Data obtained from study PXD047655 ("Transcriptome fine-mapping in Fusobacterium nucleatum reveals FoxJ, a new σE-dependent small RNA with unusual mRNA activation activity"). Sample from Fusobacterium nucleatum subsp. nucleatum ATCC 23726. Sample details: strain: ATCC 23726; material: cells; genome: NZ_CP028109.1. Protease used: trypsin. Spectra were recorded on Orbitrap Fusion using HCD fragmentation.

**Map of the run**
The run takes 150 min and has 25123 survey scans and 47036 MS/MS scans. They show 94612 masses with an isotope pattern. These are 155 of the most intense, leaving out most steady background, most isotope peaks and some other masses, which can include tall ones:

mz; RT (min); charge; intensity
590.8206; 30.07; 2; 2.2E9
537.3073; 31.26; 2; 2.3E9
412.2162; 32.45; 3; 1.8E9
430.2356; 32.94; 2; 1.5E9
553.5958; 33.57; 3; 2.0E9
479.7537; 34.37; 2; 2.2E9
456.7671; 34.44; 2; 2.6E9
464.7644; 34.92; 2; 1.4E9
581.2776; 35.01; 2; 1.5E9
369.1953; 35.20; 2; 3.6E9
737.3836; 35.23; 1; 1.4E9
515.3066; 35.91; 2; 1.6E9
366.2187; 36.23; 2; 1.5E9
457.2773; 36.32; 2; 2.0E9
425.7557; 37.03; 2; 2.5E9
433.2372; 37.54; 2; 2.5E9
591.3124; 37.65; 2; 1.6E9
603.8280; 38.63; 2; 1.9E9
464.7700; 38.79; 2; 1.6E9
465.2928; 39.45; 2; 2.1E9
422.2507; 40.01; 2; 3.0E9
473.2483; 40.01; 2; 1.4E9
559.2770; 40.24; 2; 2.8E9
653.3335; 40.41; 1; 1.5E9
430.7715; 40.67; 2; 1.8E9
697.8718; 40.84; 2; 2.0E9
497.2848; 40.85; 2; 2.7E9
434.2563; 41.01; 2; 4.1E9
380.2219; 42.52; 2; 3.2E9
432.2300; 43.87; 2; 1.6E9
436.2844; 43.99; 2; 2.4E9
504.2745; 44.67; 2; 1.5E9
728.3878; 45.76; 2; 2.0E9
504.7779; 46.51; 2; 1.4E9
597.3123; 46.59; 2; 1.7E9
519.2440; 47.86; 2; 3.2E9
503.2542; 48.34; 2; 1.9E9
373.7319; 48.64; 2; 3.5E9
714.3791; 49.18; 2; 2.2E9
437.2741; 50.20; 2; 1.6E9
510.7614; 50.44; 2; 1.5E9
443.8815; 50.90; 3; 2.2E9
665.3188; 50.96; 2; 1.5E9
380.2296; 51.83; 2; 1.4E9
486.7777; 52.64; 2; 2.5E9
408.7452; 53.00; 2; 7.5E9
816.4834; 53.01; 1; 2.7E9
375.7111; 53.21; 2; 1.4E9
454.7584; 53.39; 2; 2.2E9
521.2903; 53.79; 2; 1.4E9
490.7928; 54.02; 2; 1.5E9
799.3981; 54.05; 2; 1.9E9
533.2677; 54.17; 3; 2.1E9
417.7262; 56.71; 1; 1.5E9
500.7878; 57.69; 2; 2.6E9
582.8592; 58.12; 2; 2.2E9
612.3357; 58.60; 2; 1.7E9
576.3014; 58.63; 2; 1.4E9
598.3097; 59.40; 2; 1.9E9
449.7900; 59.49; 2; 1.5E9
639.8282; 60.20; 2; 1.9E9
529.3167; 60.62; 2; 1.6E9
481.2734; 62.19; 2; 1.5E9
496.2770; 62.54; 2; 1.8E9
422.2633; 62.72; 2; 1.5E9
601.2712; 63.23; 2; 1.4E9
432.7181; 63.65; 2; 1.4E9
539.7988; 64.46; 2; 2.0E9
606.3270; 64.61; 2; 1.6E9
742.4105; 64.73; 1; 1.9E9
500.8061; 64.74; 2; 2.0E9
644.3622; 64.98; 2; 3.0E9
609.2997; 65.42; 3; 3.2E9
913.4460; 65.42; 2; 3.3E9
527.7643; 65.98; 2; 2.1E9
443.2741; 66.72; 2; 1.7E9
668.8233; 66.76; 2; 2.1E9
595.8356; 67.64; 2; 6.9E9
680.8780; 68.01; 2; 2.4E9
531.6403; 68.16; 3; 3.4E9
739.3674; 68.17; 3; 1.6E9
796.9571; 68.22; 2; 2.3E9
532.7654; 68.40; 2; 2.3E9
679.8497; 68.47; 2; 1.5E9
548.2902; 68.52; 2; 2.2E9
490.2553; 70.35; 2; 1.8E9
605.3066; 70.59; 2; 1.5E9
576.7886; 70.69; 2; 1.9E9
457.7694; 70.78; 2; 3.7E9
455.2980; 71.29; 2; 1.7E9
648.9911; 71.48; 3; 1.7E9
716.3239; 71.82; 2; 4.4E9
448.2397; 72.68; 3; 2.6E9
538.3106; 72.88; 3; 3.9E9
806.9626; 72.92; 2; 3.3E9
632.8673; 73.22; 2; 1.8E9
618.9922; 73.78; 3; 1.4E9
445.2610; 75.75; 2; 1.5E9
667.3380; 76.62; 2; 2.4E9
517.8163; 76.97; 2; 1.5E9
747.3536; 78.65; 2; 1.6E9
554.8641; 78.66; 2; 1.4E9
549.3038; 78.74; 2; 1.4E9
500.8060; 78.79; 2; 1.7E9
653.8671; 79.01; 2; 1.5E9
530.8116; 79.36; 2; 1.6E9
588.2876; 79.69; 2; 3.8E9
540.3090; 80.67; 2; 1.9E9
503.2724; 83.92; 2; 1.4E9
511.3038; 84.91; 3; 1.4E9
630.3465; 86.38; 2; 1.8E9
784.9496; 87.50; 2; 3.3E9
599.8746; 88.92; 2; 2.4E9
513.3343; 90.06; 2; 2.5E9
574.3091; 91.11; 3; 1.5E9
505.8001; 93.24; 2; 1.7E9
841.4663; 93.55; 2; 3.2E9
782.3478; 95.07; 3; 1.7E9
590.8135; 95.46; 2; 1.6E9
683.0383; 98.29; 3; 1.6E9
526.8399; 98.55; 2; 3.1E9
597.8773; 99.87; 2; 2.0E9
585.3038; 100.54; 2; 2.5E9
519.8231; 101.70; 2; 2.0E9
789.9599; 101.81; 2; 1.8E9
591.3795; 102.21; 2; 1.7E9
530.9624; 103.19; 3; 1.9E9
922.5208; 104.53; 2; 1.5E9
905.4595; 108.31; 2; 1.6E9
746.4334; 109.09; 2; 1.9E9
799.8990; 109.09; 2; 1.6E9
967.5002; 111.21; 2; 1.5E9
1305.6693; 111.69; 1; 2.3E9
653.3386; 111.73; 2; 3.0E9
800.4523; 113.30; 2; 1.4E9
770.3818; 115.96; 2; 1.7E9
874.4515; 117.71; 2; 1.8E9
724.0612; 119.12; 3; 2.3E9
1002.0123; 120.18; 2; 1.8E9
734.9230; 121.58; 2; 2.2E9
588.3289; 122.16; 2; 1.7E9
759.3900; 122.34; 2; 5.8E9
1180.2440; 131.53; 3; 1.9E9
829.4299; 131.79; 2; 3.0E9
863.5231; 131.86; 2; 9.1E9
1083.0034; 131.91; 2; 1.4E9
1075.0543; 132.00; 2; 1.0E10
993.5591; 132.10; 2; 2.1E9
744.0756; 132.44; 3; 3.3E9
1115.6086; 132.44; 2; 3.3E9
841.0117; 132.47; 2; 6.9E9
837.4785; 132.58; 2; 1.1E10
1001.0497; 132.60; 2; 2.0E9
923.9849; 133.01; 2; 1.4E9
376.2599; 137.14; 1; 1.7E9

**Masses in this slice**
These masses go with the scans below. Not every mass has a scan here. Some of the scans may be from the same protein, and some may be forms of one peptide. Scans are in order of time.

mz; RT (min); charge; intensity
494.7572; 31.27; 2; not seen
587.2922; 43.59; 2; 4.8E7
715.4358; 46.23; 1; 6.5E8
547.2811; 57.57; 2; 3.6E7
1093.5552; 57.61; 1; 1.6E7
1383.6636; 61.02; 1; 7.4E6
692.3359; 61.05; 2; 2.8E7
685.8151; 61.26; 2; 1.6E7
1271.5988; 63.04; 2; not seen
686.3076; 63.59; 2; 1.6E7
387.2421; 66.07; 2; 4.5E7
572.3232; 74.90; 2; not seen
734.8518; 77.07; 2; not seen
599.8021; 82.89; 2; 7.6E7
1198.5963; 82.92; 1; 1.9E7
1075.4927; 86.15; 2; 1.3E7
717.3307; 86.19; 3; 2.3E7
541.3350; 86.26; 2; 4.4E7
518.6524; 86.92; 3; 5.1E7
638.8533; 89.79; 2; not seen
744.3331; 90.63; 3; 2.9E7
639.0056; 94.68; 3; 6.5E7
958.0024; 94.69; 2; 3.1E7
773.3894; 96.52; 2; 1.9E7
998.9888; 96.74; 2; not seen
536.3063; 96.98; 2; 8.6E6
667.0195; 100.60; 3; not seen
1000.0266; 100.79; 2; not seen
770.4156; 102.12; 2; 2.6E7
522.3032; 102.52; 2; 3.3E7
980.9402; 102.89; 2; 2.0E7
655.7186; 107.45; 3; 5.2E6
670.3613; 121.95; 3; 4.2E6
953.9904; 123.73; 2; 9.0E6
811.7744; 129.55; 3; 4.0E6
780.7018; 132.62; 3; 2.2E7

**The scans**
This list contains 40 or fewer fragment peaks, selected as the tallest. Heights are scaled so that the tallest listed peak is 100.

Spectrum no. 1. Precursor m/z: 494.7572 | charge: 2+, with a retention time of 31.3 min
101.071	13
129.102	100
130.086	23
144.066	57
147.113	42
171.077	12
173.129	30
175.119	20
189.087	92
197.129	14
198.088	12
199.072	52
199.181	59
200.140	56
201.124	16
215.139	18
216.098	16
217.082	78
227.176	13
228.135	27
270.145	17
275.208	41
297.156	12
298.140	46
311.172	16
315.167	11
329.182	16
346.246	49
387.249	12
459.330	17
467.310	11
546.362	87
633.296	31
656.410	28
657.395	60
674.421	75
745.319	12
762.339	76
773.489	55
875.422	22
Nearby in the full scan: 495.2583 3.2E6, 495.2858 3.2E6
Leading candidate: LLENNTER
ID confidence: almost certain
Source protein: Single-stranded-DNA-specific exonuclease RecJ (recJ, D5RBX5)
Labelled peaks: y1 at 175.119; a2 at 199.181; b2 at 227.176; y5 at 633.296; y6-NH3 at 745.319; y6 at 762.339; y7 at 875.422
Likely co-fragmented peptide: DTVQSIAKK, charge 2, m/z 495.29; its peaks: y1 at 147.113; b2 at 217.082; y2 at 275.208; y3 at 346.246; y4 at 459.330; y5 at 546.362; y6 at 674.421; y7 at 773.489

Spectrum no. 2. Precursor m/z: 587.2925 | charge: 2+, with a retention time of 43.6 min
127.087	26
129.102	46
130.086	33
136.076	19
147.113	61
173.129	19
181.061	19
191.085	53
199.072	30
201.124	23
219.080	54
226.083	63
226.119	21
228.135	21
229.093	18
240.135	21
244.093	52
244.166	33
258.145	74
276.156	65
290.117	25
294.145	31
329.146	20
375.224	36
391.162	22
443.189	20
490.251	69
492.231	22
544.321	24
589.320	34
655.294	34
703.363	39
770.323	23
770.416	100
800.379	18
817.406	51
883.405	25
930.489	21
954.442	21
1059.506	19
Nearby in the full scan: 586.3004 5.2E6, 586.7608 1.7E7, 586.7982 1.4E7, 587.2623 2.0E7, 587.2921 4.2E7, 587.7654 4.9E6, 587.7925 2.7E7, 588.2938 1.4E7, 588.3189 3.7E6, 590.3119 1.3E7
Leading candidate: ENLNNVDVEK
ID confidence: almost certain
Source protein: Redoxin family protein (tlpA2, D5RAB5)
Labelled peaks: y1-H2O at 129.102; y1-NH3 at 130.086; y1 at 147.113; b2-H2O at 226.083; int(NL) at 228.135; int(NN) at 229.093; b2 at 244.093; y2-H2O at 258.145; y2 at 276.156; int(NVD) at 329.146; y3 at 375.224; int(NNVD) at 443.189; y4 at 490.251; y5 at 589.320; y6 at 703.363; y7-NH3 at 800.379; y7 at 817.406; y8 at 930.489
Likely co-fragmented peptide: M[Oxidation]AALDYSEEK, charge 2, m/z 586.76; its peaks: b2 at 219.080; b3 at 290.117; y4 at 492.231; y5 at 655.294; y6 at 770.323; y7 at 883.405; y8 at 954.442

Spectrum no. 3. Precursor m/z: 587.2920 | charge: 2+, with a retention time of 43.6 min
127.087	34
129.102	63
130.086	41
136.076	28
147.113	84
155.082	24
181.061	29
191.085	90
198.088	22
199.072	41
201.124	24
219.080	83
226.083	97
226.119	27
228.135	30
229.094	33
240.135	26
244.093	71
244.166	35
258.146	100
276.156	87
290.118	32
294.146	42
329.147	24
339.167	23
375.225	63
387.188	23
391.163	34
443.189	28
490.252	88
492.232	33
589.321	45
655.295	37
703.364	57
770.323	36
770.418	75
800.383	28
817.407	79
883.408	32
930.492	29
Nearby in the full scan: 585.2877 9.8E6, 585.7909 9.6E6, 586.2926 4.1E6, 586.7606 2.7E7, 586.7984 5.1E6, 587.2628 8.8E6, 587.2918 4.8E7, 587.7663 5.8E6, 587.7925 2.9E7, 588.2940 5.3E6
The same precursor as scan 2 and at about the same time. Recurring here: scan 2's y1, y2, y3, y4, y5, y6, y7 and y8.
Leading candidate: ENLNNVDVEK
ID confidence: almost certain
Source protein: Redoxin family protein (tlpA2, D5RAB5)
Labelled peaks: y1-H2O at 129.102; y1-NH3 at 130.086; y1 at 147.113; b2-H2O at 226.083; int(NL) at 228.135; int(NN) at 229.094; b2 at 244.093; y2-H2O at 258.146; y2 at 276.156; int(NVD) at 329.147; b3-H2O at 339.167; y3 at 375.225; int(NNVD) at 443.189; y4 at 490.252; y5 at 589.321; y6 at 703.364; y7-NH3 at 800.383; y7 at 817.407; y8 at 930.492
Likely co-fragmented peptide: M[Oxidation]AALDYSEEK, charge 2, m/z 586.76; its peaks: b2 at 219.080; b3 at 290.118; y4 at 492.232; y5 at 655.295; y6 at 770.323; y7 at 883.408

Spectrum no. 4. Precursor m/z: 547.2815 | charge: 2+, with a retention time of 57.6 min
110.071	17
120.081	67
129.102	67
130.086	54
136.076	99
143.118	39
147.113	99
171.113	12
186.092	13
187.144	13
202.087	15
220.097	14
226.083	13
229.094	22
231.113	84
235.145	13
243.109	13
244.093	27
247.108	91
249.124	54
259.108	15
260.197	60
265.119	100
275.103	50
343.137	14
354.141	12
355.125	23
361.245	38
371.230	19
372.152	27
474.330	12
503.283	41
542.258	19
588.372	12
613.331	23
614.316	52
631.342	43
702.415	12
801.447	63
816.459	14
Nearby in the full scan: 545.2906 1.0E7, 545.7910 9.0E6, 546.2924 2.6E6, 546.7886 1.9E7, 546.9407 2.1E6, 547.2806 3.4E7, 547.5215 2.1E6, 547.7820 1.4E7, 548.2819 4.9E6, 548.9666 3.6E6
Leading candidate: EYGLQNEIK
ID confidence: almost certain
Source protein: Serine-type D-Ala-D-Ala carboxypeptidase (dac, D5RE18)
Labelled peaks: y1-H2O at 129.102; y1-NH3 at 130.086; imm. Y at 136.076; int(GL-CO) at 143.118; y1 at 147.113; int(GL) at 171.113; int(NE-H2O) at 226.083; int(QN) at 243.109; int(NE) at 244.093; y2 at 260.197; a2 at 265.119; b2-H2O at 275.103; int(QNE-H2O) at 354.141; y3-H2O at 371.230; int(QNE) at 372.152; y4 at 503.283; y5-H2O at 613.331; y5-NH3 at 614.316; y5 at 631.342; y7 at 801.447
Likely co-fragmented peptide: EFNNNITIK, charge 2, m/z 546.79; its peaks: y3 at 361.245; y4 at 474.330; y5 at 588.372; y6 at 702.415; y7 at 816.459

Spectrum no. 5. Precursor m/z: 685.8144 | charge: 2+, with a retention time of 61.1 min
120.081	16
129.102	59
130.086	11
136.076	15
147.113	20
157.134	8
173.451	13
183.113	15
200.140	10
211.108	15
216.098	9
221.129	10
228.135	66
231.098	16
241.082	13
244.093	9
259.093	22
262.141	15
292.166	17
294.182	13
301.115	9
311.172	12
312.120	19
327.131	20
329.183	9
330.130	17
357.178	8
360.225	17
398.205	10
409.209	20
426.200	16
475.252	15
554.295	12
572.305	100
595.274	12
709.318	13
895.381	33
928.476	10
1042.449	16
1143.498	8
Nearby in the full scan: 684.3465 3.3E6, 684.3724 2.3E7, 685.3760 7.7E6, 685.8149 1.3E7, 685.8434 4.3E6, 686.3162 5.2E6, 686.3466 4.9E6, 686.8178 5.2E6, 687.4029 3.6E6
Leading candidate: INTFGENGEFDK
ID confidence: almost certain
Source protein: Tetratricopeptide repeat protein (HMPREF0397_0107, D5RA72)
Labelled peaks: imm. F at 120.081; y1-H2O at 129.102; y1-NH3 at 130.086; y1 at 147.113; a2 at 200.140; b2-NH3 at 211.108; b2 at 228.135; y2 at 262.141; int(GEN) at 301.115; b3-H2O at 311.172; b3 at 329.183; y3 at 409.209; y5 at 595.274; y6 at 709.318; y8 at 895.381; y9 at 1042.449; y10 at 1143.498

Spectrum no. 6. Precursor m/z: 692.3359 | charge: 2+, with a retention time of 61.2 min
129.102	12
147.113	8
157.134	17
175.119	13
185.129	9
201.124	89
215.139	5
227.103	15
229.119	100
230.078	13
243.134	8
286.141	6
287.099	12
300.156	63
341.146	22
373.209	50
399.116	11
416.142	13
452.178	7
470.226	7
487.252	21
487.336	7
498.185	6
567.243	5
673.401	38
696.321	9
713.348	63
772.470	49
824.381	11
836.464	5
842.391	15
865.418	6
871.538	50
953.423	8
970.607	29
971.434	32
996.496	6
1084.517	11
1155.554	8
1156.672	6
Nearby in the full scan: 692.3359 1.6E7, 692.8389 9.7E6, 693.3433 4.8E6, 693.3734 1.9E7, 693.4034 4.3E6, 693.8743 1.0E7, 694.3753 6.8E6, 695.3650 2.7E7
Leading candidate: DLAIEEPENPEK
ID confidence: almost certain
Source protein: Serine-type D-Ala-D-Ala carboxypeptidase (dac, D5RE18)
Labelled peaks: y1-H2O at 129.102; y1 at 147.113; int(LA-CO) at 157.134; int(LA) at 185.129; a2 at 201.124; int(IE-CO) at 215.139; int(EP) at 227.103; b2 at 229.119; int(IE) at 243.134; b3 at 300.156; int(PEN) at 341.146; y3 at 373.209; y4-NH3 at 470.226; y4 at 487.252; int(PENPE) at 567.243; y6-NH3 at 696.321; y6 at 713.348; y7-H2O at 824.381; y7 at 842.391; y8-H2O at 953.423; y8 at 971.434; y9 at 1084.517; y10 at 1155.554

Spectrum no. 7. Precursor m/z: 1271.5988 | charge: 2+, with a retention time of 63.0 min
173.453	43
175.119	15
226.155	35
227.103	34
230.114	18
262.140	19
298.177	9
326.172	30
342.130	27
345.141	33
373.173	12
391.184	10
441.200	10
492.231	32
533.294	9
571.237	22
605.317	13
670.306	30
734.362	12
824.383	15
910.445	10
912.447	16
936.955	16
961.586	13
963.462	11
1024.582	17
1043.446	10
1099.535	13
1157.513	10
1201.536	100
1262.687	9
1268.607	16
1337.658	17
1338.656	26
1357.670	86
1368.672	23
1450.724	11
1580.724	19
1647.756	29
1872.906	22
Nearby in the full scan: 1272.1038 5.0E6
Leading candidate: TQDPEVPKPAMQQETQEITEDK
ID confidence: almost certain
Source protein: Serine-type D-Ala-D-Ala carboxypeptidase (dac, D5RE18)
Labelled peaks: b2 at 230.114; y2 at 262.140; int(PEV) at 326.172; int(DPE) at 342.130; b3 at 345.141; y3-H2O at 373.173; y3 at 391.184; int(DPEV) at 441.200; y4 at 492.231; b5 at 571.237; y5 at 605.317; b6 at 670.306; y6 at 734.362; y14²⁺ at 824.383; y16²⁺ at 936.955; y8 at 963.462; y19²⁺ at 1099.535; y14 at 1647.756; y16 at 1872.906

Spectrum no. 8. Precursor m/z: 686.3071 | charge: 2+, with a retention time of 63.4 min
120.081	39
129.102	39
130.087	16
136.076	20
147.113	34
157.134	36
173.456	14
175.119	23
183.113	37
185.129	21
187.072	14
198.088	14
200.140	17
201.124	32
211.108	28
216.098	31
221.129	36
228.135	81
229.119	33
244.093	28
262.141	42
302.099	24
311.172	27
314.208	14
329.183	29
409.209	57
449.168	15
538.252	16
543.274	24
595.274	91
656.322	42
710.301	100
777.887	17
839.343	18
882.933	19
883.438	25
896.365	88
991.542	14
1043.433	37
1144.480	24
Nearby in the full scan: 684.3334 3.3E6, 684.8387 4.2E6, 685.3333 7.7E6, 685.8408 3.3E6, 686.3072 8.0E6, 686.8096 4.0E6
Against scan 5, the neutral mass is about 0.99 Da heavier. Shared peaks include that scan's b2, b3, y1, y2, y3 and y5. Moved by the same mass: that scan's y6 to 710.301, y8 to 896.365, y9 to 1043.433, y10 to 1144.480.
Leading candidate: INTFGEN[Deamidated]GEFDK
ID confidence: almost certain
Source protein: Tetratricopeptide repeat protein (HMPREF0397_0107, D5RA72)
Labelled peaks: imm. F at 120.081; y1-H2O at 129.102; y1-NH3 at 130.087; y1 at 147.113; int(GE) at 187.072; int(NT-H2O) at 198.088; a2 at 200.140; b2-NH3 at 211.108; int(NT) at 216.098; b2 at 228.135; y2 at 262.141; int(GEN[Deamidated]) at 302.099; b3-H2O at 311.172; b3 at 329.183; y3 at 409.209; int(FGEN[Deamidated]) at 449.168; y4 at 538.252; y5 at 595.274; y6 at 710.301; y7 at 839.343; y8 at 896.365; y9 at 1043.433; y10 at 1144.480

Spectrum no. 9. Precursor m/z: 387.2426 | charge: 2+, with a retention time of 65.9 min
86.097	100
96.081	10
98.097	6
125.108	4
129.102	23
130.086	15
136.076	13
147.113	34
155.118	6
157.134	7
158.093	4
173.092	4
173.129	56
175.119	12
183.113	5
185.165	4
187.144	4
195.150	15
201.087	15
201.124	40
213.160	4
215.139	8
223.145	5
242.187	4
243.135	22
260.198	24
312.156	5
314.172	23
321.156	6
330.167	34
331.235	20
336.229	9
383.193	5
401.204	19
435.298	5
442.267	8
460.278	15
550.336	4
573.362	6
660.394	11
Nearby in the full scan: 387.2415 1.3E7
Leading candidate: LSIEALK
ID confidence: highly likely
Source protein: Serine-type D-Ala-D-Ala carboxypeptidase (dac, D5RE18)
Labelled peaks: imm. L/I at 86.097; y1-H2O at 129.102; y1-NH3 at 130.086; y1 at 147.113; int(EA-CO) at 173.092; a2 at 173.129; b2-H2O at 183.113; int(EA) at 201.087; b2 at 201.124; int(IE-CO) at 215.139; y2-H2O at 242.187; int(IE) at 243.135; y2 at 260.198; int(SIE-H2O) at 312.156; int(IEA) at 314.172; int(SIE) at 330.167; y3 at 331.235; int(SIEA) at 401.204; y4-H2O at 442.267; y4 at 460.278; y5 at 573.362; y6 at 660.394

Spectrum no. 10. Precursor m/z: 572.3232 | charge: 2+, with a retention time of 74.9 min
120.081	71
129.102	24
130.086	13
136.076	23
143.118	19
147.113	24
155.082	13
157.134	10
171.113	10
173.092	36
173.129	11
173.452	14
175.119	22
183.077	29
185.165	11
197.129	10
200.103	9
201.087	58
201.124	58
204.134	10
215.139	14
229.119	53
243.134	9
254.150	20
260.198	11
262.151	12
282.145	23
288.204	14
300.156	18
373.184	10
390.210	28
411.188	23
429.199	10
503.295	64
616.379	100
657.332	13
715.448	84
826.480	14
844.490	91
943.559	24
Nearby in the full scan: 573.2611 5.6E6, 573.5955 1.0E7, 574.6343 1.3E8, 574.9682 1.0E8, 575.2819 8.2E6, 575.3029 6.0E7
Leading candidate: EAVEVLLQSR
ID confidence: almost certain
Source protein: Tetratricopeptide repeat protein (HMPREF0397_0107, D5RA72)
Labelled peaks: int(AV-CO) at 143.118; int(AV) at 171.113; a2 at 173.092; y1 at 175.119; b2-H2O at 183.077; b2 at 201.087; int(VE-CO) at 201.124; int(VE) at 229.119; y2 at 262.151; b3-H2O at 282.145; b3 at 300.156; y3-NH3 at 373.184; y3 at 390.210; b4-H2O at 411.188; b4 at 429.199; y4 at 503.295; y5 at 616.379; y6 at 715.448; y7-H2O at 826.480; y7 at 844.490; y8 at 943.559

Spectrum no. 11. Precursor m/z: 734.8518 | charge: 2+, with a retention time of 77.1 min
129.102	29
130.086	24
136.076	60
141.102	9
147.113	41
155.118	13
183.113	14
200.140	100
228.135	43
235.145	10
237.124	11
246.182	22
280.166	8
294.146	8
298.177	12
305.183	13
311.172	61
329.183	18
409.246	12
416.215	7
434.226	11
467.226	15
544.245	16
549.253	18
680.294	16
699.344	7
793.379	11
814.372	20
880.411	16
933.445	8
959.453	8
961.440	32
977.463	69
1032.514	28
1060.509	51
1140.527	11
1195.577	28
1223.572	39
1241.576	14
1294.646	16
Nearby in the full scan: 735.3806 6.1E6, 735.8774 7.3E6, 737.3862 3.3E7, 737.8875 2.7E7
Leading candidate: NITYPSLMDETGK
ID confidence: almost certain
Source protein: Redoxin family protein (tlpA2, D5RAB5)
Labelled peaks: y1-H2O at 129.102; y1-NH3 at 130.086; imm. Y at 136.076; y1 at 147.113; a2 at 200.140; b2 at 228.135; int(PSL-H2O) at 280.166; int(PSL) at 298.177; y3 at 305.183; b3-H2O at 311.172; b3 at 329.183; y4-H2O at 416.215; y4 at 434.226; int(PSLMD) at 544.245; y5 at 549.253; y6 at 680.294; y7 at 793.379; y8 at 880.411; y9-H2O at 959.453; y9 at 977.463; y10 at 1140.527; y11-H2O at 1223.572; y11 at 1241.576
Likely co-fragmented peptide: DGEQLRDFVYVK, charge 2, m/z 734.88; its peaks: y2 at 246.182; y3 at 409.246; b6 at 699.344; b7 at 814.372; b8 at 961.440; b9 at 1060.509

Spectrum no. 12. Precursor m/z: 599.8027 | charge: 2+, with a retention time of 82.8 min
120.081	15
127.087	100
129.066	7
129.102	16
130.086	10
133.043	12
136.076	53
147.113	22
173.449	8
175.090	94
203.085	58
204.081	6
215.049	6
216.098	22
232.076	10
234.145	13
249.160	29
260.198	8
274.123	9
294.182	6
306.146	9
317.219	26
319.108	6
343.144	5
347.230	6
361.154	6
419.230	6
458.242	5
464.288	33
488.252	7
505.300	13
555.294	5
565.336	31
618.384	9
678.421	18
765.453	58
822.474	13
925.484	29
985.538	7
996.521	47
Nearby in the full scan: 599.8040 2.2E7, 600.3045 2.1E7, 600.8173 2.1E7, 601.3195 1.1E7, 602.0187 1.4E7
Leading candidate: AMAC[Carbamidomethyl]SLTFGLK
ID confidence: almost certain
Source protein: Na+/H+ antiporter family protein (HMPREF0397_0739, D5RC04)
Labelled peaks: imm. F at 120.081; y1-H2O at 129.102; y1-NH3 at 130.086; imm. C(cam) at 133.043; y1 at 147.113; a2 at 175.090; b2 at 203.085; int(AC[Carbamidomethyl]-CO) at 204.081; int(AC[Carbamidomethyl]) at 232.076; y2 at 260.198; b3 at 274.123; int(TFG) at 306.146; y3 at 317.219; int(AC[Carbamidomethyl]S) at 319.108; int(C[Carbamidomethyl]SL-H2O) at 343.144; int(C[Carbamidomethyl]SL) at 361.154; int(LTFG) at 419.230; y4 at 464.288; y5 at 565.336; y6 at 678.421; y7 at 765.453; y8 at 925.484; y9 at 996.521

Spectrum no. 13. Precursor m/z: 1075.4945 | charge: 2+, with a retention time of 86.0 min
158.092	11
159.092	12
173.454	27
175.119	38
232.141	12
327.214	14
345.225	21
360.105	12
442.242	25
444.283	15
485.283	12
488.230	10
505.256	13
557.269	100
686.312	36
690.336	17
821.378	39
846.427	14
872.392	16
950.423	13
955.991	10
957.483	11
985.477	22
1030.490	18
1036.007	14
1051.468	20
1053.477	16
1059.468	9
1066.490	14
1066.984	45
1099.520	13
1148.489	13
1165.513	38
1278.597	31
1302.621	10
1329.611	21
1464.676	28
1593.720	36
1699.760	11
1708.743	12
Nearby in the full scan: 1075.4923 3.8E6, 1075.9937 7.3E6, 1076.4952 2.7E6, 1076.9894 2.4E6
Leading candidate: LGRDDEWLNTEMGQC[Carbamidomethyl]LGR
ID confidence: almost certain
Source protein: Tetratricopeptide repeat protein (HMPREF0397_0107, D5RA72)
Labelled peaks: y1-NH3 at 158.092; imm. W at 159.092; y1 at 175.119; y2 at 232.141; b3 at 327.214; y3 at 345.225; int(DDE) at 360.105; b4 at 442.242; y4-NH3 at 488.230; y4 at 505.256; b5 at 557.269; b6 at 686.312; y6 at 690.336; y7 at 821.378; b7 at 872.392; y8 at 950.423; a8 at 957.483; b8 at 985.477; y9 at 1051.468; precursor-H2O²⁺ at 1066.490; precursor-NH3²⁺ at 1066.984; b9 at 1099.520; y10-NH3 at 1148.489; y10 at 1165.513; y11 at 1278.597; b11 at 1329.611; y12 at 1464.676; y13 at 1593.720; y14 at 1708.743

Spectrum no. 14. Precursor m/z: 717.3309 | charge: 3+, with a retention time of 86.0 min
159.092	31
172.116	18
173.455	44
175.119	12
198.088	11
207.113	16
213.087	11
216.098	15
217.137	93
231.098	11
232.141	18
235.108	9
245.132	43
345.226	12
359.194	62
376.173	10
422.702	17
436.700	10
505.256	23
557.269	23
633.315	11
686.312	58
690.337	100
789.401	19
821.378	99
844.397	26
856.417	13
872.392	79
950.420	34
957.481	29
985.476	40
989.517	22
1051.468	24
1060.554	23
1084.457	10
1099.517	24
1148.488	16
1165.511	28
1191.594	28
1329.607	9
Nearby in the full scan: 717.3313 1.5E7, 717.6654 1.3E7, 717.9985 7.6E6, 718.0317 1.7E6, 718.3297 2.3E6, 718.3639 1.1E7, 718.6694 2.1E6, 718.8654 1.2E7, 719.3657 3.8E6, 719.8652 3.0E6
The same neutral mass as scan 13, in a different charge state and at about the same time. Recurring here: that scan's y2, y3, y4, y6, y7, y8, y9 and y10.
Leading candidate: LGRDDEWLNTEMGQC[Carbamidomethyl]LGR
ID confidence: almost certain
Source protein: Tetratricopeptide repeat protein (HMPREF0397_0107, D5RA72)
Labelled peaks: imm. W at 159.092; y1 at 175.119; int(NT-H2O) at 198.088; int(TE-H2O) at 213.087; int(NT) at 216.098; int(TE) at 231.098; y2 at 232.141; y3 at 345.226; b7²⁺ at 436.700; y4 at 505.256; b5 at 557.269; y5 at 633.315; b6 at 686.312; y6 at 690.337; y7 at 821.378; a7 at 844.397; b7 at 872.392; y8 at 950.420; a8 at 957.481; b8 at 985.476; y9 at 1051.468; b9 at 1099.517; y10-NH3 at 1148.488; y10 at 1165.511; b11 at 1329.607

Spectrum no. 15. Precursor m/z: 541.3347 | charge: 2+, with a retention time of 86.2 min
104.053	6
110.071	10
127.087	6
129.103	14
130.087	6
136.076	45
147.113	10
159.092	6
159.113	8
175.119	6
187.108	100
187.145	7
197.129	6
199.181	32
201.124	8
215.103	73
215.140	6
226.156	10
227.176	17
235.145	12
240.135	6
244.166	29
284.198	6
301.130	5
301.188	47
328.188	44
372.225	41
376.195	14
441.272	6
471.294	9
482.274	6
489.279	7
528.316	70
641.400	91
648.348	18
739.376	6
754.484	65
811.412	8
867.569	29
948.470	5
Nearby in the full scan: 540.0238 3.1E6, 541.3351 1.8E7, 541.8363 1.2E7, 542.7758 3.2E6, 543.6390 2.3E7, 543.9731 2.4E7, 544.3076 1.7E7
Leading candidate: DVIILGVAGPK
ID confidence: almost certain
Source protein: Redoxin family protein (tlpA2, D5RAB5)
Labelled peaks: y1-H2O at 129.103; y1-NH3 at 130.087; y1 at 147.113; a2 at 187.108; int(II-CO) at 199.181; b2 at 215.103; y2-H2O at 226.156; int(II) at 227.176; y2 at 244.166; int(ILG) at 284.198; y3 at 301.188; b3 at 328.188; y4 at 372.225; b4 at 441.272; y5 at 471.294; y6 at 528.316; y7 at 641.400; y8 at 754.484; y9 at 867.569

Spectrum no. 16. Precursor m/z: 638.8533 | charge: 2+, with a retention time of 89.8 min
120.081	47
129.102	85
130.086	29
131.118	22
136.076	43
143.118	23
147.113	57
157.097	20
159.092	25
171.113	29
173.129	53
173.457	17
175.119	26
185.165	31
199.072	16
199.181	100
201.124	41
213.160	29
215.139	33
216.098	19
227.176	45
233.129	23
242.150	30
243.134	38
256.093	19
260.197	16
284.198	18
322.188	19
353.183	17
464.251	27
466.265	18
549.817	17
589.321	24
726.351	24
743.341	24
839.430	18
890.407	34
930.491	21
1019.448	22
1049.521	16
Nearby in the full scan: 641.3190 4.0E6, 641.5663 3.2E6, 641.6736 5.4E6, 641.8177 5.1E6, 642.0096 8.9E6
Leading candidate: ILEMSIAEIEK as its M+1 isotope
ID confidence: about even
Source protein: Single-stranded-DNA-specific exonuclease RecJ (recJ, D5RBX5), if the peptide is right
Labelled peaks: y1-H2O at 129.102; y1-NH3 at 130.086; y1 at 147.113; a2 at 199.181; b2 at 227.176; y5 at 589.321; y9 at 1049.521

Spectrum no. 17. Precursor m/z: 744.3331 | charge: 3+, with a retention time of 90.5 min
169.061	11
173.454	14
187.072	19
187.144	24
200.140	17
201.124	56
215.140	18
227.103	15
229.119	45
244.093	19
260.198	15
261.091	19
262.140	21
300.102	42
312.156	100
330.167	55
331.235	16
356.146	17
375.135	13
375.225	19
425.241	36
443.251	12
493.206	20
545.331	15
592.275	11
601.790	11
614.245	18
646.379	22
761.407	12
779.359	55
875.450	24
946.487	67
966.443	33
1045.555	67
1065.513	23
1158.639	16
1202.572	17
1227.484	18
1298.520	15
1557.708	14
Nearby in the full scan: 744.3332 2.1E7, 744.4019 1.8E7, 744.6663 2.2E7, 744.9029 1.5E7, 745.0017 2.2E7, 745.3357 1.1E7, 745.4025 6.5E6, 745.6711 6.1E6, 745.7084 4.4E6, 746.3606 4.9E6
Leading candidate: EGMENIPEEHVDEFEDALK
ID confidence: highly likely
Source protein: Tetratricopeptide repeat protein (HMPREF0397_0107, D5RA72)
Labelled peaks: b2-H2O at 169.061; b2 at 187.072; y2 at 260.198; b3-H2O at 300.102; y3 at 331.235; int(PEE) at 356.146; int(MEN) at 375.135; int(PEEH) at 493.206; int(PEEHV) at 592.275; y10²⁺ at 601.790; y13²⁺ at 779.359; y8 at 966.443; y9 at 1065.513; y10 at 1202.572; y13 at 1557.708
Likely co-fragmented peptide: DLTIVANDTGLIDK, charge 2, m/z 744.40; its peaks: b2 at 229.119; y2 at 262.140; b3 at 330.167; y3 at 375.225; b4 at 443.251; y5 at 545.331; y6 at 646.379; y7 at 761.407; y8 at 875.450; y9 at 946.487; y10 at 1045.555; y11 at 1158.639

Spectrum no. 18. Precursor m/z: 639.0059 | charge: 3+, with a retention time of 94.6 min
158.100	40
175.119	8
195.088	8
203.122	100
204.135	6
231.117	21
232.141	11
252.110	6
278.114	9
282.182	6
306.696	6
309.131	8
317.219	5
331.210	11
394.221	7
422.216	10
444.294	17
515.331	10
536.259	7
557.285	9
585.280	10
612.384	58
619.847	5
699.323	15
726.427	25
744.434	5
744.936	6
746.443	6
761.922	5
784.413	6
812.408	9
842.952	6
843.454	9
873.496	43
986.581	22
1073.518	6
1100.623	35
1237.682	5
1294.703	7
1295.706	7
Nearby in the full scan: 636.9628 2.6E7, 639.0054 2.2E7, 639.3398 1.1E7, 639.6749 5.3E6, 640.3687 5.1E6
Leading candidate: MVYGGLGHNIFNPALVGR
ID confidence: almost certain
Source protein: Ion-translocating oxidoreductase complex subunit D (rnfD, D5RF79)
Labelled peaks: y1 at 175.119; int(GH) at 195.088; a2 at 203.122; b2 at 231.117; y2 at 232.141; int(HN) at 252.110; int(YGG) at 278.114; int(PAL) at 282.182; y6²⁺ at 306.696; int(GHN) at 309.131; y3 at 331.210; int(LGHN) at 422.216; y4 at 444.294; y5 at 515.331; y6 at 612.384; y7 at 726.427; y16²⁺ at 842.952; y16²⁺ 13C at 843.454; y8 at 873.496; y9 at 986.581; y10 at 1100.623; y11 at 1237.682; y12 at 1294.703; y12 13C at 1295.706

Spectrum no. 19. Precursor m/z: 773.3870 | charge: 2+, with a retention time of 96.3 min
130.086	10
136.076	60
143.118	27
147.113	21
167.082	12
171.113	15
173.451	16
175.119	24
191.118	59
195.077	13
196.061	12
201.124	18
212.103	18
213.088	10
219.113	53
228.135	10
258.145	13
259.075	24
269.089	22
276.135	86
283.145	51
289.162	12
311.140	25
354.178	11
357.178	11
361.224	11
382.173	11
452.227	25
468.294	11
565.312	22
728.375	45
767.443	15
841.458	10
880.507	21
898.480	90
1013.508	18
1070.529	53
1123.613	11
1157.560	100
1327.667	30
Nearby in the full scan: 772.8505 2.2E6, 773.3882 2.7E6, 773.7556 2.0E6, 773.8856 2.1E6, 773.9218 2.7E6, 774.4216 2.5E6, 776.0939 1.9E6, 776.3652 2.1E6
Leading candidate: AFGLSGDGLYLYNR
ID confidence: almost certain
Source protein: Tetratricopeptide repeat protein (HMPREF0397_0107, D5RA72)
Labelled peaks: imm. Y at 136.076; int(GL-CO) at 143.118; int(GL) at 171.113; y1 at 175.119; a2 at 191.118; int(LS) at 201.124; b2 at 219.113; int(GLS) at 258.145; b3 at 276.135; y2 at 289.162; y3 at 452.227; y4 at 565.312; y5 at 728.375; y6 at 841.458; y7 at 898.480; y8 at 1013.508; y9 at 1070.529; y10 at 1157.560; y12 at 1327.667

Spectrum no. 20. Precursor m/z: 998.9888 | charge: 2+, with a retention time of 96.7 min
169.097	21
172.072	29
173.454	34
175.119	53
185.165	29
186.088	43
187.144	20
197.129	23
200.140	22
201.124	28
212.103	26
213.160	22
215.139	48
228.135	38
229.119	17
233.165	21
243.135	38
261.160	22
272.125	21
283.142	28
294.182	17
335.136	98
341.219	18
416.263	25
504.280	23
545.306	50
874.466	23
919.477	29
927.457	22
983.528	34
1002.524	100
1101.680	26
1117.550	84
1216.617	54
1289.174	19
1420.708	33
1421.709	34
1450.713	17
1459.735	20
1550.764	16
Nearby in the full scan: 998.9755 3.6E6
Leading candidate: NGYLEGFVN[Deamidated]GAITDEQLR
ID confidence: almost certain
Source protein: Redoxin family protein (tlpA2, D5RAB5)
Labelled peaks: b2 at 172.072; y1 at 175.119; int(IT-CO) at 187.144; int(IT-H2O) at 197.129; int(IT) at 215.139; int(LE) at 243.135; int(VN[Deamidated]G) at 272.125; b3 at 335.136; y3 at 416.263; y4 at 545.306; y7 at 874.466; y9 at 1002.524; y10 at 1117.550; y11 at 1216.617; y13 at 1420.708; y13 13C at 1421.709

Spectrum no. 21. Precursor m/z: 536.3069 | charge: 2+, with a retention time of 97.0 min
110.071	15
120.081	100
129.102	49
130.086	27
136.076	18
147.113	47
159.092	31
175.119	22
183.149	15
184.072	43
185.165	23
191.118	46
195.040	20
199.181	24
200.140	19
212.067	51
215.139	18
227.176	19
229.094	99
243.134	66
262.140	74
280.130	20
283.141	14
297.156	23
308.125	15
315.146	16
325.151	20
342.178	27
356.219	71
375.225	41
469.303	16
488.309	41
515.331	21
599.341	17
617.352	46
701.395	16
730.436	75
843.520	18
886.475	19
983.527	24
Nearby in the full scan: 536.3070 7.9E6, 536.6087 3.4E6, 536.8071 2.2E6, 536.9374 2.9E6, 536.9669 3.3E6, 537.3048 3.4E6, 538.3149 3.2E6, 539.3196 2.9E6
Leading candidate: NNILELIDK
ID confidence: almost certain
Source protein: Single-stranded-DNA-specific exonuclease RecJ (recJ, D5RBX5)
Labelled peaks: y1-H2O at 129.102; y1-NH3 at 130.086; y1 at 147.113; int(IL-CO) at 199.181; b2-NH3 at 212.067; int(LE-CO) at 215.139; int(IL) at 227.176; b2 at 229.094; int(LE) at 243.134; y2 at 262.140; b3-NH3 at 325.151; b3 at 342.178; int(ILE) at 356.219; y3 at 375.225; int(ILEL) at 469.303; y4 at 488.309; y5-H2O at 599.341; y5 at 617.352; y6 at 730.436; y7 at 843.520

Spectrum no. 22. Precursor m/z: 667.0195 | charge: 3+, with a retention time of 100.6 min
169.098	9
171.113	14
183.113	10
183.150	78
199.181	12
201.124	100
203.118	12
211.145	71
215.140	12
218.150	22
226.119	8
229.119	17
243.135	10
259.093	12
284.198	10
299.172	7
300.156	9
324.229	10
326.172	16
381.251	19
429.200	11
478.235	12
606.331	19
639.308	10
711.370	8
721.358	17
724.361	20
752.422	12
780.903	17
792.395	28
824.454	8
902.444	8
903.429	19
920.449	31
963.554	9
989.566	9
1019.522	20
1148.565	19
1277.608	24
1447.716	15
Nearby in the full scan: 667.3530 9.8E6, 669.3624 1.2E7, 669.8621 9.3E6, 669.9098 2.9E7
Leading candidate: DLPLIGIEEVQADKMEAK
ID confidence: almost certain
Source protein: Na+/H+ antiporter family protein (HMPREF0397_0739, D5RC04)
Labelled peaks: int(IG) at 171.113; int(LP-CO) at 183.150; a2 at 201.124; int(LP) at 211.145; int(IE-CO) at 215.140; y2 at 218.150; b2 at 229.119; int(IE) at 243.135; int(EE) at 259.093; int(LIG) at 284.198; int(VQA) at 299.172; int(GIE) at 300.156; int(LPL) at 324.229; b3 at 326.172; int(PLIG) at 381.251; int(GIEE) at 429.200; y4 at 478.235; y5 at 606.331; y11²⁺ at 639.308; y6 at 721.358; y13²⁺ at 724.361; y14²⁺ at 780.903; y7 at 792.395; y8-H2O at 902.444; y8-NH3 at 903.429; y8 at 920.449; y9 at 1019.522; y10 at 1148.565; y11 at 1277.608; y13 at 1447.716

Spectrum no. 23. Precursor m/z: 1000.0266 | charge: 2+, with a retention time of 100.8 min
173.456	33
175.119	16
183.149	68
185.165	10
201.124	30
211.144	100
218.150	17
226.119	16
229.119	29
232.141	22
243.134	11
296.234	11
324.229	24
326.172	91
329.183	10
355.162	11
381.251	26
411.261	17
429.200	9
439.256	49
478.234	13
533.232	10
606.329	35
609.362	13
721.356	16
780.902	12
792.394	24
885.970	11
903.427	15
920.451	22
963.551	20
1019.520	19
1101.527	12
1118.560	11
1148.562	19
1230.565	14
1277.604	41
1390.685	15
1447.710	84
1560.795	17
The same neutral mass as scan 22, at another charge and at about the same time. The peaks in common include scan 22's y6, y7, y8, y9, y10, y11, y13 and y14²⁺.
Leading candidate: DLPLIGIEEVQADKMEAK
ID confidence: almost certain
Source protein: Na+/H+ antiporter family protein (HMPREF0397_0739, D5RC04)
Labelled peaks: int(LP-CO) at 183.149; a2 at 201.124; int(LP) at 211.144; y2 at 218.150; b2 at 229.119; int(IE) at 243.134; int(LPL) at 324.229; b3 at 326.172; y3-H2O at 329.183; int(PLIG) at 381.251; a4 at 411.261; int(GIEE) at 429.200; b4 at 439.256; y4 at 478.234; y5 at 606.329; b6 at 609.362; y6 at 721.356; y14²⁺ at 780.902; y7 at 792.394; y16²⁺ at 885.970; y8-NH3 at 903.427; y8 at 920.451; y9 at 1019.520; y10 at 1148.562; y11 at 1277.604; y12 at 1390.685; y13 at 1447.710; y14 at 1560.795

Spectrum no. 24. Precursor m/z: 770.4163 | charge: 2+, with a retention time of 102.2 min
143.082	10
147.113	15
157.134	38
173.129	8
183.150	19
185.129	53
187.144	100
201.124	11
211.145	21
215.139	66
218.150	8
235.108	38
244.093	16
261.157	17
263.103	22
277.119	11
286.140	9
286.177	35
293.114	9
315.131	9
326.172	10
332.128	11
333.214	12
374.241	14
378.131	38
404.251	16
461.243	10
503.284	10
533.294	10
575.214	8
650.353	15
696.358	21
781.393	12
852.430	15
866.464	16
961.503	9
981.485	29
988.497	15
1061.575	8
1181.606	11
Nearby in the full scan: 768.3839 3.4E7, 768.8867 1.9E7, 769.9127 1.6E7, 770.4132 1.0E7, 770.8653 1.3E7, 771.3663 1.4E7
Against scan 22, this peptide measures about 459.22 Da lighter. Shared peaks include that scan's b3. Shifted by that mass: scan 22's y5 to 147.113 (y1 here), y13 to 988.497 (y9 here).
Leading candidate: DLPLIGIEEVQADK
ID confidence: highly likely
Source protein: Na+/H+ antiporter family protein (HMPREF0397_0739, D5RC04)
Labelled peaks: y1 at 147.113; a2 at 201.124; b3 at 326.172; y4 at 461.243; y9 at 988.497; b10-H2O at 1061.575
Likely co-fragmented peptide: IAAGDMEAMFELNK, charge 2, m/z 770.36; its peaks: b2 at 185.129; y2 at 261.157; y3 at 374.241; y4 at 503.284; y5 at 650.353; y6 at 781.393; y7 at 852.430

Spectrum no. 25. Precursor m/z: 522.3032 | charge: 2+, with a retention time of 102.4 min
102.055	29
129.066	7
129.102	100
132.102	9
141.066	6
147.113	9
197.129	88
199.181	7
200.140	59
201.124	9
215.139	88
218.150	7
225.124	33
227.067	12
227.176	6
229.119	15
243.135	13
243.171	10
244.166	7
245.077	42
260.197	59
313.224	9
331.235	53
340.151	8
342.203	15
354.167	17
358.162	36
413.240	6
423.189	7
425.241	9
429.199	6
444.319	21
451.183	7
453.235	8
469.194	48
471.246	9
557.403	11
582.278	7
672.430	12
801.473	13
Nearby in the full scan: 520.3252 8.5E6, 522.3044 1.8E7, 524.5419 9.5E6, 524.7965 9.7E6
Leading candidate: ELEDLIAKI
ID confidence: almost certain
Source protein: Tetratricopeptide repeat protein (HMPREF0397_0107, D5RA72)
Labelled peaks: a1 at 102.055; y1 at 132.102; int(LI-CO) at 199.181; int(AK) at 200.140; int(DL-CO) at 201.124; a2 at 215.139; b2-H2O at 225.124; int(ED-H2O) at 227.067; int(LI) at 227.176; int(DL) at 229.119; b2 at 243.135; y2-NH3 at 243.171; int(ED) at 245.077; y2 at 260.197; y3-H2O at 313.224; y3 at 331.235; int(LED-H2O) at 340.151; int(DLI) at 342.203; b3-H2O at 354.167; int(LED) at 358.162; int(DLIA) at 413.240; y4 at 444.319; b4-H2O at 469.194; int(LEDL) at 471.246; y5 at 557.403; b5-H2O at 582.278; y6 at 672.430; y7 at 801.473

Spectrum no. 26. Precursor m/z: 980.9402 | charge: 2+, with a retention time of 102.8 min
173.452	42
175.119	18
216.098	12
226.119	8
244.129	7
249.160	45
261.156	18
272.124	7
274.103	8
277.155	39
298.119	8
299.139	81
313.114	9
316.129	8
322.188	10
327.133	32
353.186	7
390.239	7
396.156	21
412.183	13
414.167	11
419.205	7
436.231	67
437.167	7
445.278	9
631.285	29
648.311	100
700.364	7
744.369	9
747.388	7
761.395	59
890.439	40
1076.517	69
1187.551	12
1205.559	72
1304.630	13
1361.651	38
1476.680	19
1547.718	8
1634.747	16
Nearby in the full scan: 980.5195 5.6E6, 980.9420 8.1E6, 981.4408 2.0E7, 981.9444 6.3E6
Leading candidate: YYSADGVEWELPDNFR
ID confidence: almost certain
Source protein: Serine-type D-Ala-D-Ala carboxypeptidase (dac, D5RE18)
Labelled peaks: y1 at 175.119; int(DGV) at 272.124; int(SAD) at 274.103; int(EW-H2O) at 298.119; a2 at 299.139; int(EW) at 316.129; y2 at 322.188; b2 at 327.133; b3-H2O at 396.156; b3 at 414.167; y3-NH3 at 419.205; y3 at 436.231; int(YSAD) at 437.167; y5-NH3 at 631.285; y5 at 648.311; y6-NH3 at 744.369; y6 at 761.395; y7 at 890.439; y8 at 1076.517; y9-H2O at 1187.551; y9 at 1205.559; y10 at 1304.630; y11 at 1361.651; y12 at 1476.680; y13 at 1547.718; y14 at 1634.747

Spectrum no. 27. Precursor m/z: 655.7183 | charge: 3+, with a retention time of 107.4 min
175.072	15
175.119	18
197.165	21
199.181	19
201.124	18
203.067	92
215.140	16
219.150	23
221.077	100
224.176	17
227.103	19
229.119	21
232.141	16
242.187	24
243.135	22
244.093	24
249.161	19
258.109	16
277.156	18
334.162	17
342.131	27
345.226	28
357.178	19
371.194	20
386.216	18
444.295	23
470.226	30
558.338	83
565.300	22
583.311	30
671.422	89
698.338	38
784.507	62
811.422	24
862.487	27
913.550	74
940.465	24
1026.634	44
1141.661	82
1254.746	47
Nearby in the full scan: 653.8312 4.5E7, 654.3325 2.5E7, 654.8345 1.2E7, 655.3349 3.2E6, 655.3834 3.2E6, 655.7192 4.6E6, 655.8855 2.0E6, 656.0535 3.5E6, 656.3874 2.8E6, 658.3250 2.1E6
Leading candidate: KLPEDKLDIEIINVLGR
ID confidence: more likely than not
Runners-up: KLPEDKLDIELINVLGR [less likely]
Source protein: Tetratricopeptide repeat protein (HMPREF0397_0107, D5RA72)
Labelled peaks (top candidate): y1 at 175.119; int(LD-CO) at 201.124; int(IE-CO) at 215.140; b2-H2O at 224.176; int(PE) at 227.103; int(LD) at 229.119; y2 at 232.141; b2 at 242.187; int(IE) at 243.135; int(PED) at 342.131; y3 at 345.226; y4 at 444.295; int(PEDK) at 470.226; y5 at 558.338; b5-H2O at 565.300; b5 at 583.311; y6 at 671.422; int(PEDKLD) at 698.338; y7 at 784.507; y15²⁺ at 862.487; y8 at 913.550; y9 at 1026.634; y10 at 1141.661; y11 at 1254.746

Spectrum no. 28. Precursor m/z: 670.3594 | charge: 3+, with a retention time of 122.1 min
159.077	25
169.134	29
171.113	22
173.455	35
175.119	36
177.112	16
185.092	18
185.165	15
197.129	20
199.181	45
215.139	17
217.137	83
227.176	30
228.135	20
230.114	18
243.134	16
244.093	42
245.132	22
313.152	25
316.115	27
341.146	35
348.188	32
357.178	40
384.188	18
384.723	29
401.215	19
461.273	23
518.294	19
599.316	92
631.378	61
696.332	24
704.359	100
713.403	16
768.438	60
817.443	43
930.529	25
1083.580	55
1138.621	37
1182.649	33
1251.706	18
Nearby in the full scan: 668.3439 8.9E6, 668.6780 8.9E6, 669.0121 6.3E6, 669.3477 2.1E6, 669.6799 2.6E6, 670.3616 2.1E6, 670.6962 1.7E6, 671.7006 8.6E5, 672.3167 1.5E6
Leading candidate: QTGAINELVDSIHGLIGGSK
ID confidence: highly likely
Source protein: Na+/H+ antiporter family protein (HMPREF0397_0739, D5RC04)
Labelled peaks: int(IGG) at 228.135; b2 at 230.114; b4-NH3 at 341.146; y4 at 348.188; int(INE) at 357.178; y8²⁺ at 384.723; y5 at 461.273; y7 at 631.378; b7-H2O at 696.332; y8 at 768.438; y16-H2O²⁺ at 817.443; y11 at 1083.580; y12 at 1182.649

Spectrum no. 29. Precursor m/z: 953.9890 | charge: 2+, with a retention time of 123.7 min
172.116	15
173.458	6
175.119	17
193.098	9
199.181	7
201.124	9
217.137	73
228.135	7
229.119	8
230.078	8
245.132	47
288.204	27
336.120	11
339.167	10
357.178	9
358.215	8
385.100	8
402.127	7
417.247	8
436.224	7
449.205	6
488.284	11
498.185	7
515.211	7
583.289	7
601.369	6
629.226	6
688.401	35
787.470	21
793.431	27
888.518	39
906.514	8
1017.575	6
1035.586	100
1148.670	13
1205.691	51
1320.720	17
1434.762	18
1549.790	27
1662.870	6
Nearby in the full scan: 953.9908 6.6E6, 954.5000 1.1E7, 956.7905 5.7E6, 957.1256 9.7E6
Leading candidate: EVQLIDDFSAELLGETK
ID confidence: about even
Source protein: Serine-type D-Ala-D-Ala carboxypeptidase (dac, D5RE18), if the peptide is right
Labelled peaks: a2 at 201.124; b2 at 229.119; b3-H2O at 339.167; b3 at 357.178
Likely co-fragmented peptide: MLIDNDGIFTVSLAELR, charge 2, m/z 954.00; its peaks: y1 at 175.119; b2 at 245.132; y2 at 288.204; b3 at 358.215; y3 at 417.247; y4 at 488.284; y5 at 601.369; y6 at 688.401; y7 at 787.470; y8 at 888.518; y9 at 1035.586; y10 at 1148.670; y11 at 1205.691; y12 at 1320.720; y13 at 1434.762; y14 at 1549.790; y15 at 1662.870

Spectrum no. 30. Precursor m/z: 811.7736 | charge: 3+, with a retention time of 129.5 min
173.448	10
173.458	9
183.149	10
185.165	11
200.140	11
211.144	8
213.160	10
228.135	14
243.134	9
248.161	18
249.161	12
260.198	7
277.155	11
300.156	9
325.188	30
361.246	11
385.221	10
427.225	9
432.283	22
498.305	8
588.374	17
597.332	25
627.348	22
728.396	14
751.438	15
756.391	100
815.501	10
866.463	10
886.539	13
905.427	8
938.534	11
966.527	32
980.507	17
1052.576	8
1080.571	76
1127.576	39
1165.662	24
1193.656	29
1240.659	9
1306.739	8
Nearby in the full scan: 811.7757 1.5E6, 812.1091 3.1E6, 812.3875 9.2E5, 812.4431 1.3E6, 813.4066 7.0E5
Leading candidate: RLDIEEPLNLIFNDYGVAITK
ID confidence: almost certain
Source protein: Single-stranded-DNA-specific exonuclease RecJ (recJ, D5RBX5)
Labelled peaks: int(PL-CO) at 183.149; int(LN-CO) at 200.140; int(PL) at 211.144; int(LN) at 228.135; int(IE) at 243.134; y2 at 248.161; int(PLN) at 325.188; y3 at 361.246; b3 at 385.221; b7²⁺ at 427.225; y4 at 432.283; b4 at 498.305; y6 at 588.374; b10²⁺ at 597.332; b5 at 627.348; a6 at 728.396; y7 at 751.438; b6 at 756.391; y8 at 866.463; a8 at 938.534; b8 at 966.527; y9 at 980.507; a9 at 1052.576; b9 at 1080.571; y10 at 1127.576; a10 at 1165.662; b10 at 1193.656; y11 at 1240.659; b11 at 1306.739

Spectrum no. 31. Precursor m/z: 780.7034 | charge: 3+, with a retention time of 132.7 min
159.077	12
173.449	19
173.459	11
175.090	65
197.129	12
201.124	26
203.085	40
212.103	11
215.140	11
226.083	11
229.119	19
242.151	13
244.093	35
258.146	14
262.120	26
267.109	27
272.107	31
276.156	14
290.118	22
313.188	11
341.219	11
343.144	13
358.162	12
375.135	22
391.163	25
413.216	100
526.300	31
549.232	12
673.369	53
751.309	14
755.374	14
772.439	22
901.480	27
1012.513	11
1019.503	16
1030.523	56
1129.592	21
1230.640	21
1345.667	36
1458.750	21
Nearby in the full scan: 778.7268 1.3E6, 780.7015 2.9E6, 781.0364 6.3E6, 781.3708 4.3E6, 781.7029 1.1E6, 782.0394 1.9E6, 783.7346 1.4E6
Leading candidate: MASAFNEMLDTVEEVFIHEK
ID confidence: almost certain
Source protein: histidine kinase (HMPREF0397_0230, D5RAJ5)
Labelled peaks: int(AS) at 159.077; a2 at 175.090; int(TV) at 201.124; b2 at 203.085; int(NE-H2O) at 226.083; int(LD) at 229.119; int(NE) at 244.093; y2-H2O at 258.146; a3 at 262.120; int(HE) at 267.109; b3-H2O at 272.107; y2 at 276.156; b3 at 290.118; b4-H2O at 343.144; int(VEE) at 358.162; int(NEM) at 375.135; int(FNE) at 391.163; y3 at 413.216; y4 at 526.300; y5 at 673.369; b7 at 751.309; y6 at 772.439; y7 at 901.480; y8-H2O at 1012.513; y8 at 1030.523; y9 at 1129.592; y10 at 1230.640; y11 at 1345.667; y12 at 1458.750

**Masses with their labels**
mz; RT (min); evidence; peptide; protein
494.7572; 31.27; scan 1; LLENNTER; recJ
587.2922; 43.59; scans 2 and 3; ENLNNVDVEK; tlpA2
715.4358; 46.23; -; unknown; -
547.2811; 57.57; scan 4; EYGLQNEIK; dac
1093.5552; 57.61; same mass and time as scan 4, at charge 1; EYGLQNEIK; dac
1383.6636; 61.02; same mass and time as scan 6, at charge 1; DLAIEEPENPEK; dac
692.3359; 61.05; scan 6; DLAIEEPENPEK; dac
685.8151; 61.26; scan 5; INTFGENGEFDK; Tetratricopeptide repeat protein (D5RA72)
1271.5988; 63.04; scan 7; TQDPEVPKPAMQQETQEITEDK; dac
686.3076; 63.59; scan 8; INTFGEN[Deamidated]GEFDK; Tetratricopeptide repeat protein (D5RA72)
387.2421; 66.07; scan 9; LSIEALK; dac
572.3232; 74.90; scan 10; EAVEVLLQSR; Tetratricopeptide repeat protein (D5RA72)
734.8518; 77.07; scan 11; NITYPSLMDETGK; tlpA2
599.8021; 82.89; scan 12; AMAC[Carbamidomethyl]SLTFGLK; Na+/H+ antiporter family protein (D5RC04)
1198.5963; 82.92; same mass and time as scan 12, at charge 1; AMAC[Carbamidomethyl]SLTFGLK; Na+/H+ antiporter family protein (D5RC04)
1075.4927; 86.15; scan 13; LGRDDEWLNTEMGQC[Carbamidomethyl]LGR; Tetratricopeptide repeat protein (D5RA72)
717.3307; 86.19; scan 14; LGRDDEWLNTEMGQC[Carbamidomethyl]LGR; Tetratricopeptide repeat protein (D5RA72)
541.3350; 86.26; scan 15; DVIILGVAGPK; tlpA2
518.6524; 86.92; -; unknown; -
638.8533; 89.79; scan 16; ILEMSIAEIEK as its M+1 isotope (only a guess); recJ, if the peptide is right
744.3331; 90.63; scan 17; EGMENIPEEHVDEFEDALK; Tetratricopeptide repeat protein (D5RA72)
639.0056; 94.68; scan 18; MVYGGLGHNIFNPALVGR; rnfD
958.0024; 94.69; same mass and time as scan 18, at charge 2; MVYGGLGHNIFNPALVGR; rnfD
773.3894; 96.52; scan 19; AFGLSGDGLYLYNR; Tetratricopeptide repeat protein (D5RA72)
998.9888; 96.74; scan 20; NGYLEGFVN[Deamidated]GAITDEQLR; tlpA2
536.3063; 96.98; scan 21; NNILELIDK; recJ
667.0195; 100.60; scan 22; DLPLIGIEEVQADKMEAK; Na+/H+ antiporter family protein (D5RC04)
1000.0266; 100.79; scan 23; DLPLIGIEEVQADKMEAK; Na+/H+ antiporter family protein (D5RC04)
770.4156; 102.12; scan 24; DLPLIGIEEVQADK; Na+/H+ antiporter family protein (D5RC04)
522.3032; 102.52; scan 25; ELEDLIAKI; Tetratricopeptide repeat protein (D5RA72)
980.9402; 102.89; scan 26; YYSADGVEWELPDNFR; dac
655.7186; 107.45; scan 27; KLPEDKLDIEIINVLGR (I or L uncertain); Tetratricopeptide repeat protein (D5RA72)
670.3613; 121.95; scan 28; QTGAINELVDSIHGLIGGSK; Na+/H+ antiporter family protein (D5RC04)
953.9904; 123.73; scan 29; EVQLIDDFSAELLGETK (uncertain); dac, if the peptide is right
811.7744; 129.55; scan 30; RLDIEEPLNLIFNDYGVAITK; recJ
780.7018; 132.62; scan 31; MASAFNEMLDTVEEVFIHEK; histidine kinase (D5RAJ5)

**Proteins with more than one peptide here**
- Scans 1, 21 and 30: 3 peptides of Single-stranded-DNA-specific exonuclease RecJ (recJ, D5RBX5). These scans cover residues 311-318, 592-612 and 822-830 of its 844 residues. Scan 16 may belong here too.
- Scans 2, 3, 11, 15 and 20: 4 peptides of Redoxin family protein (tlpA2, D5RAB5). These scans cover residues 88-98, 101-110, 121-133 and 152-169 of its 179 residues.
- Scans 4, 6, 7, 9 and 26: 5 peptides of Serine-type D-Ala-D-Ala carboxypeptidase (dac, D5RE18). These scans cover residues 46-67, 133-144, 154-169, 284-292 and 319-325 of its 423 residues. Scan 29 may belong here too.
- Scans 5, 8, 10, 13, 14, 17, 19, 25 and 27: 7 peptides of Tetratricopeptide repeat protein (HMPREF0397_0107, D5RA72). These scans cover residues 9-20, 27-43, 103-120, 245-258, 270-279 and 318-345 of its 345 residues.
- Scans 12, 22, 23, 24 and 28: 4 peptides of Na+/H+ antiporter family protein (HMPREF0397_0739, D5RC04). These scans cover residues 140-150, 215-232 and 314-333 of its 442 residues.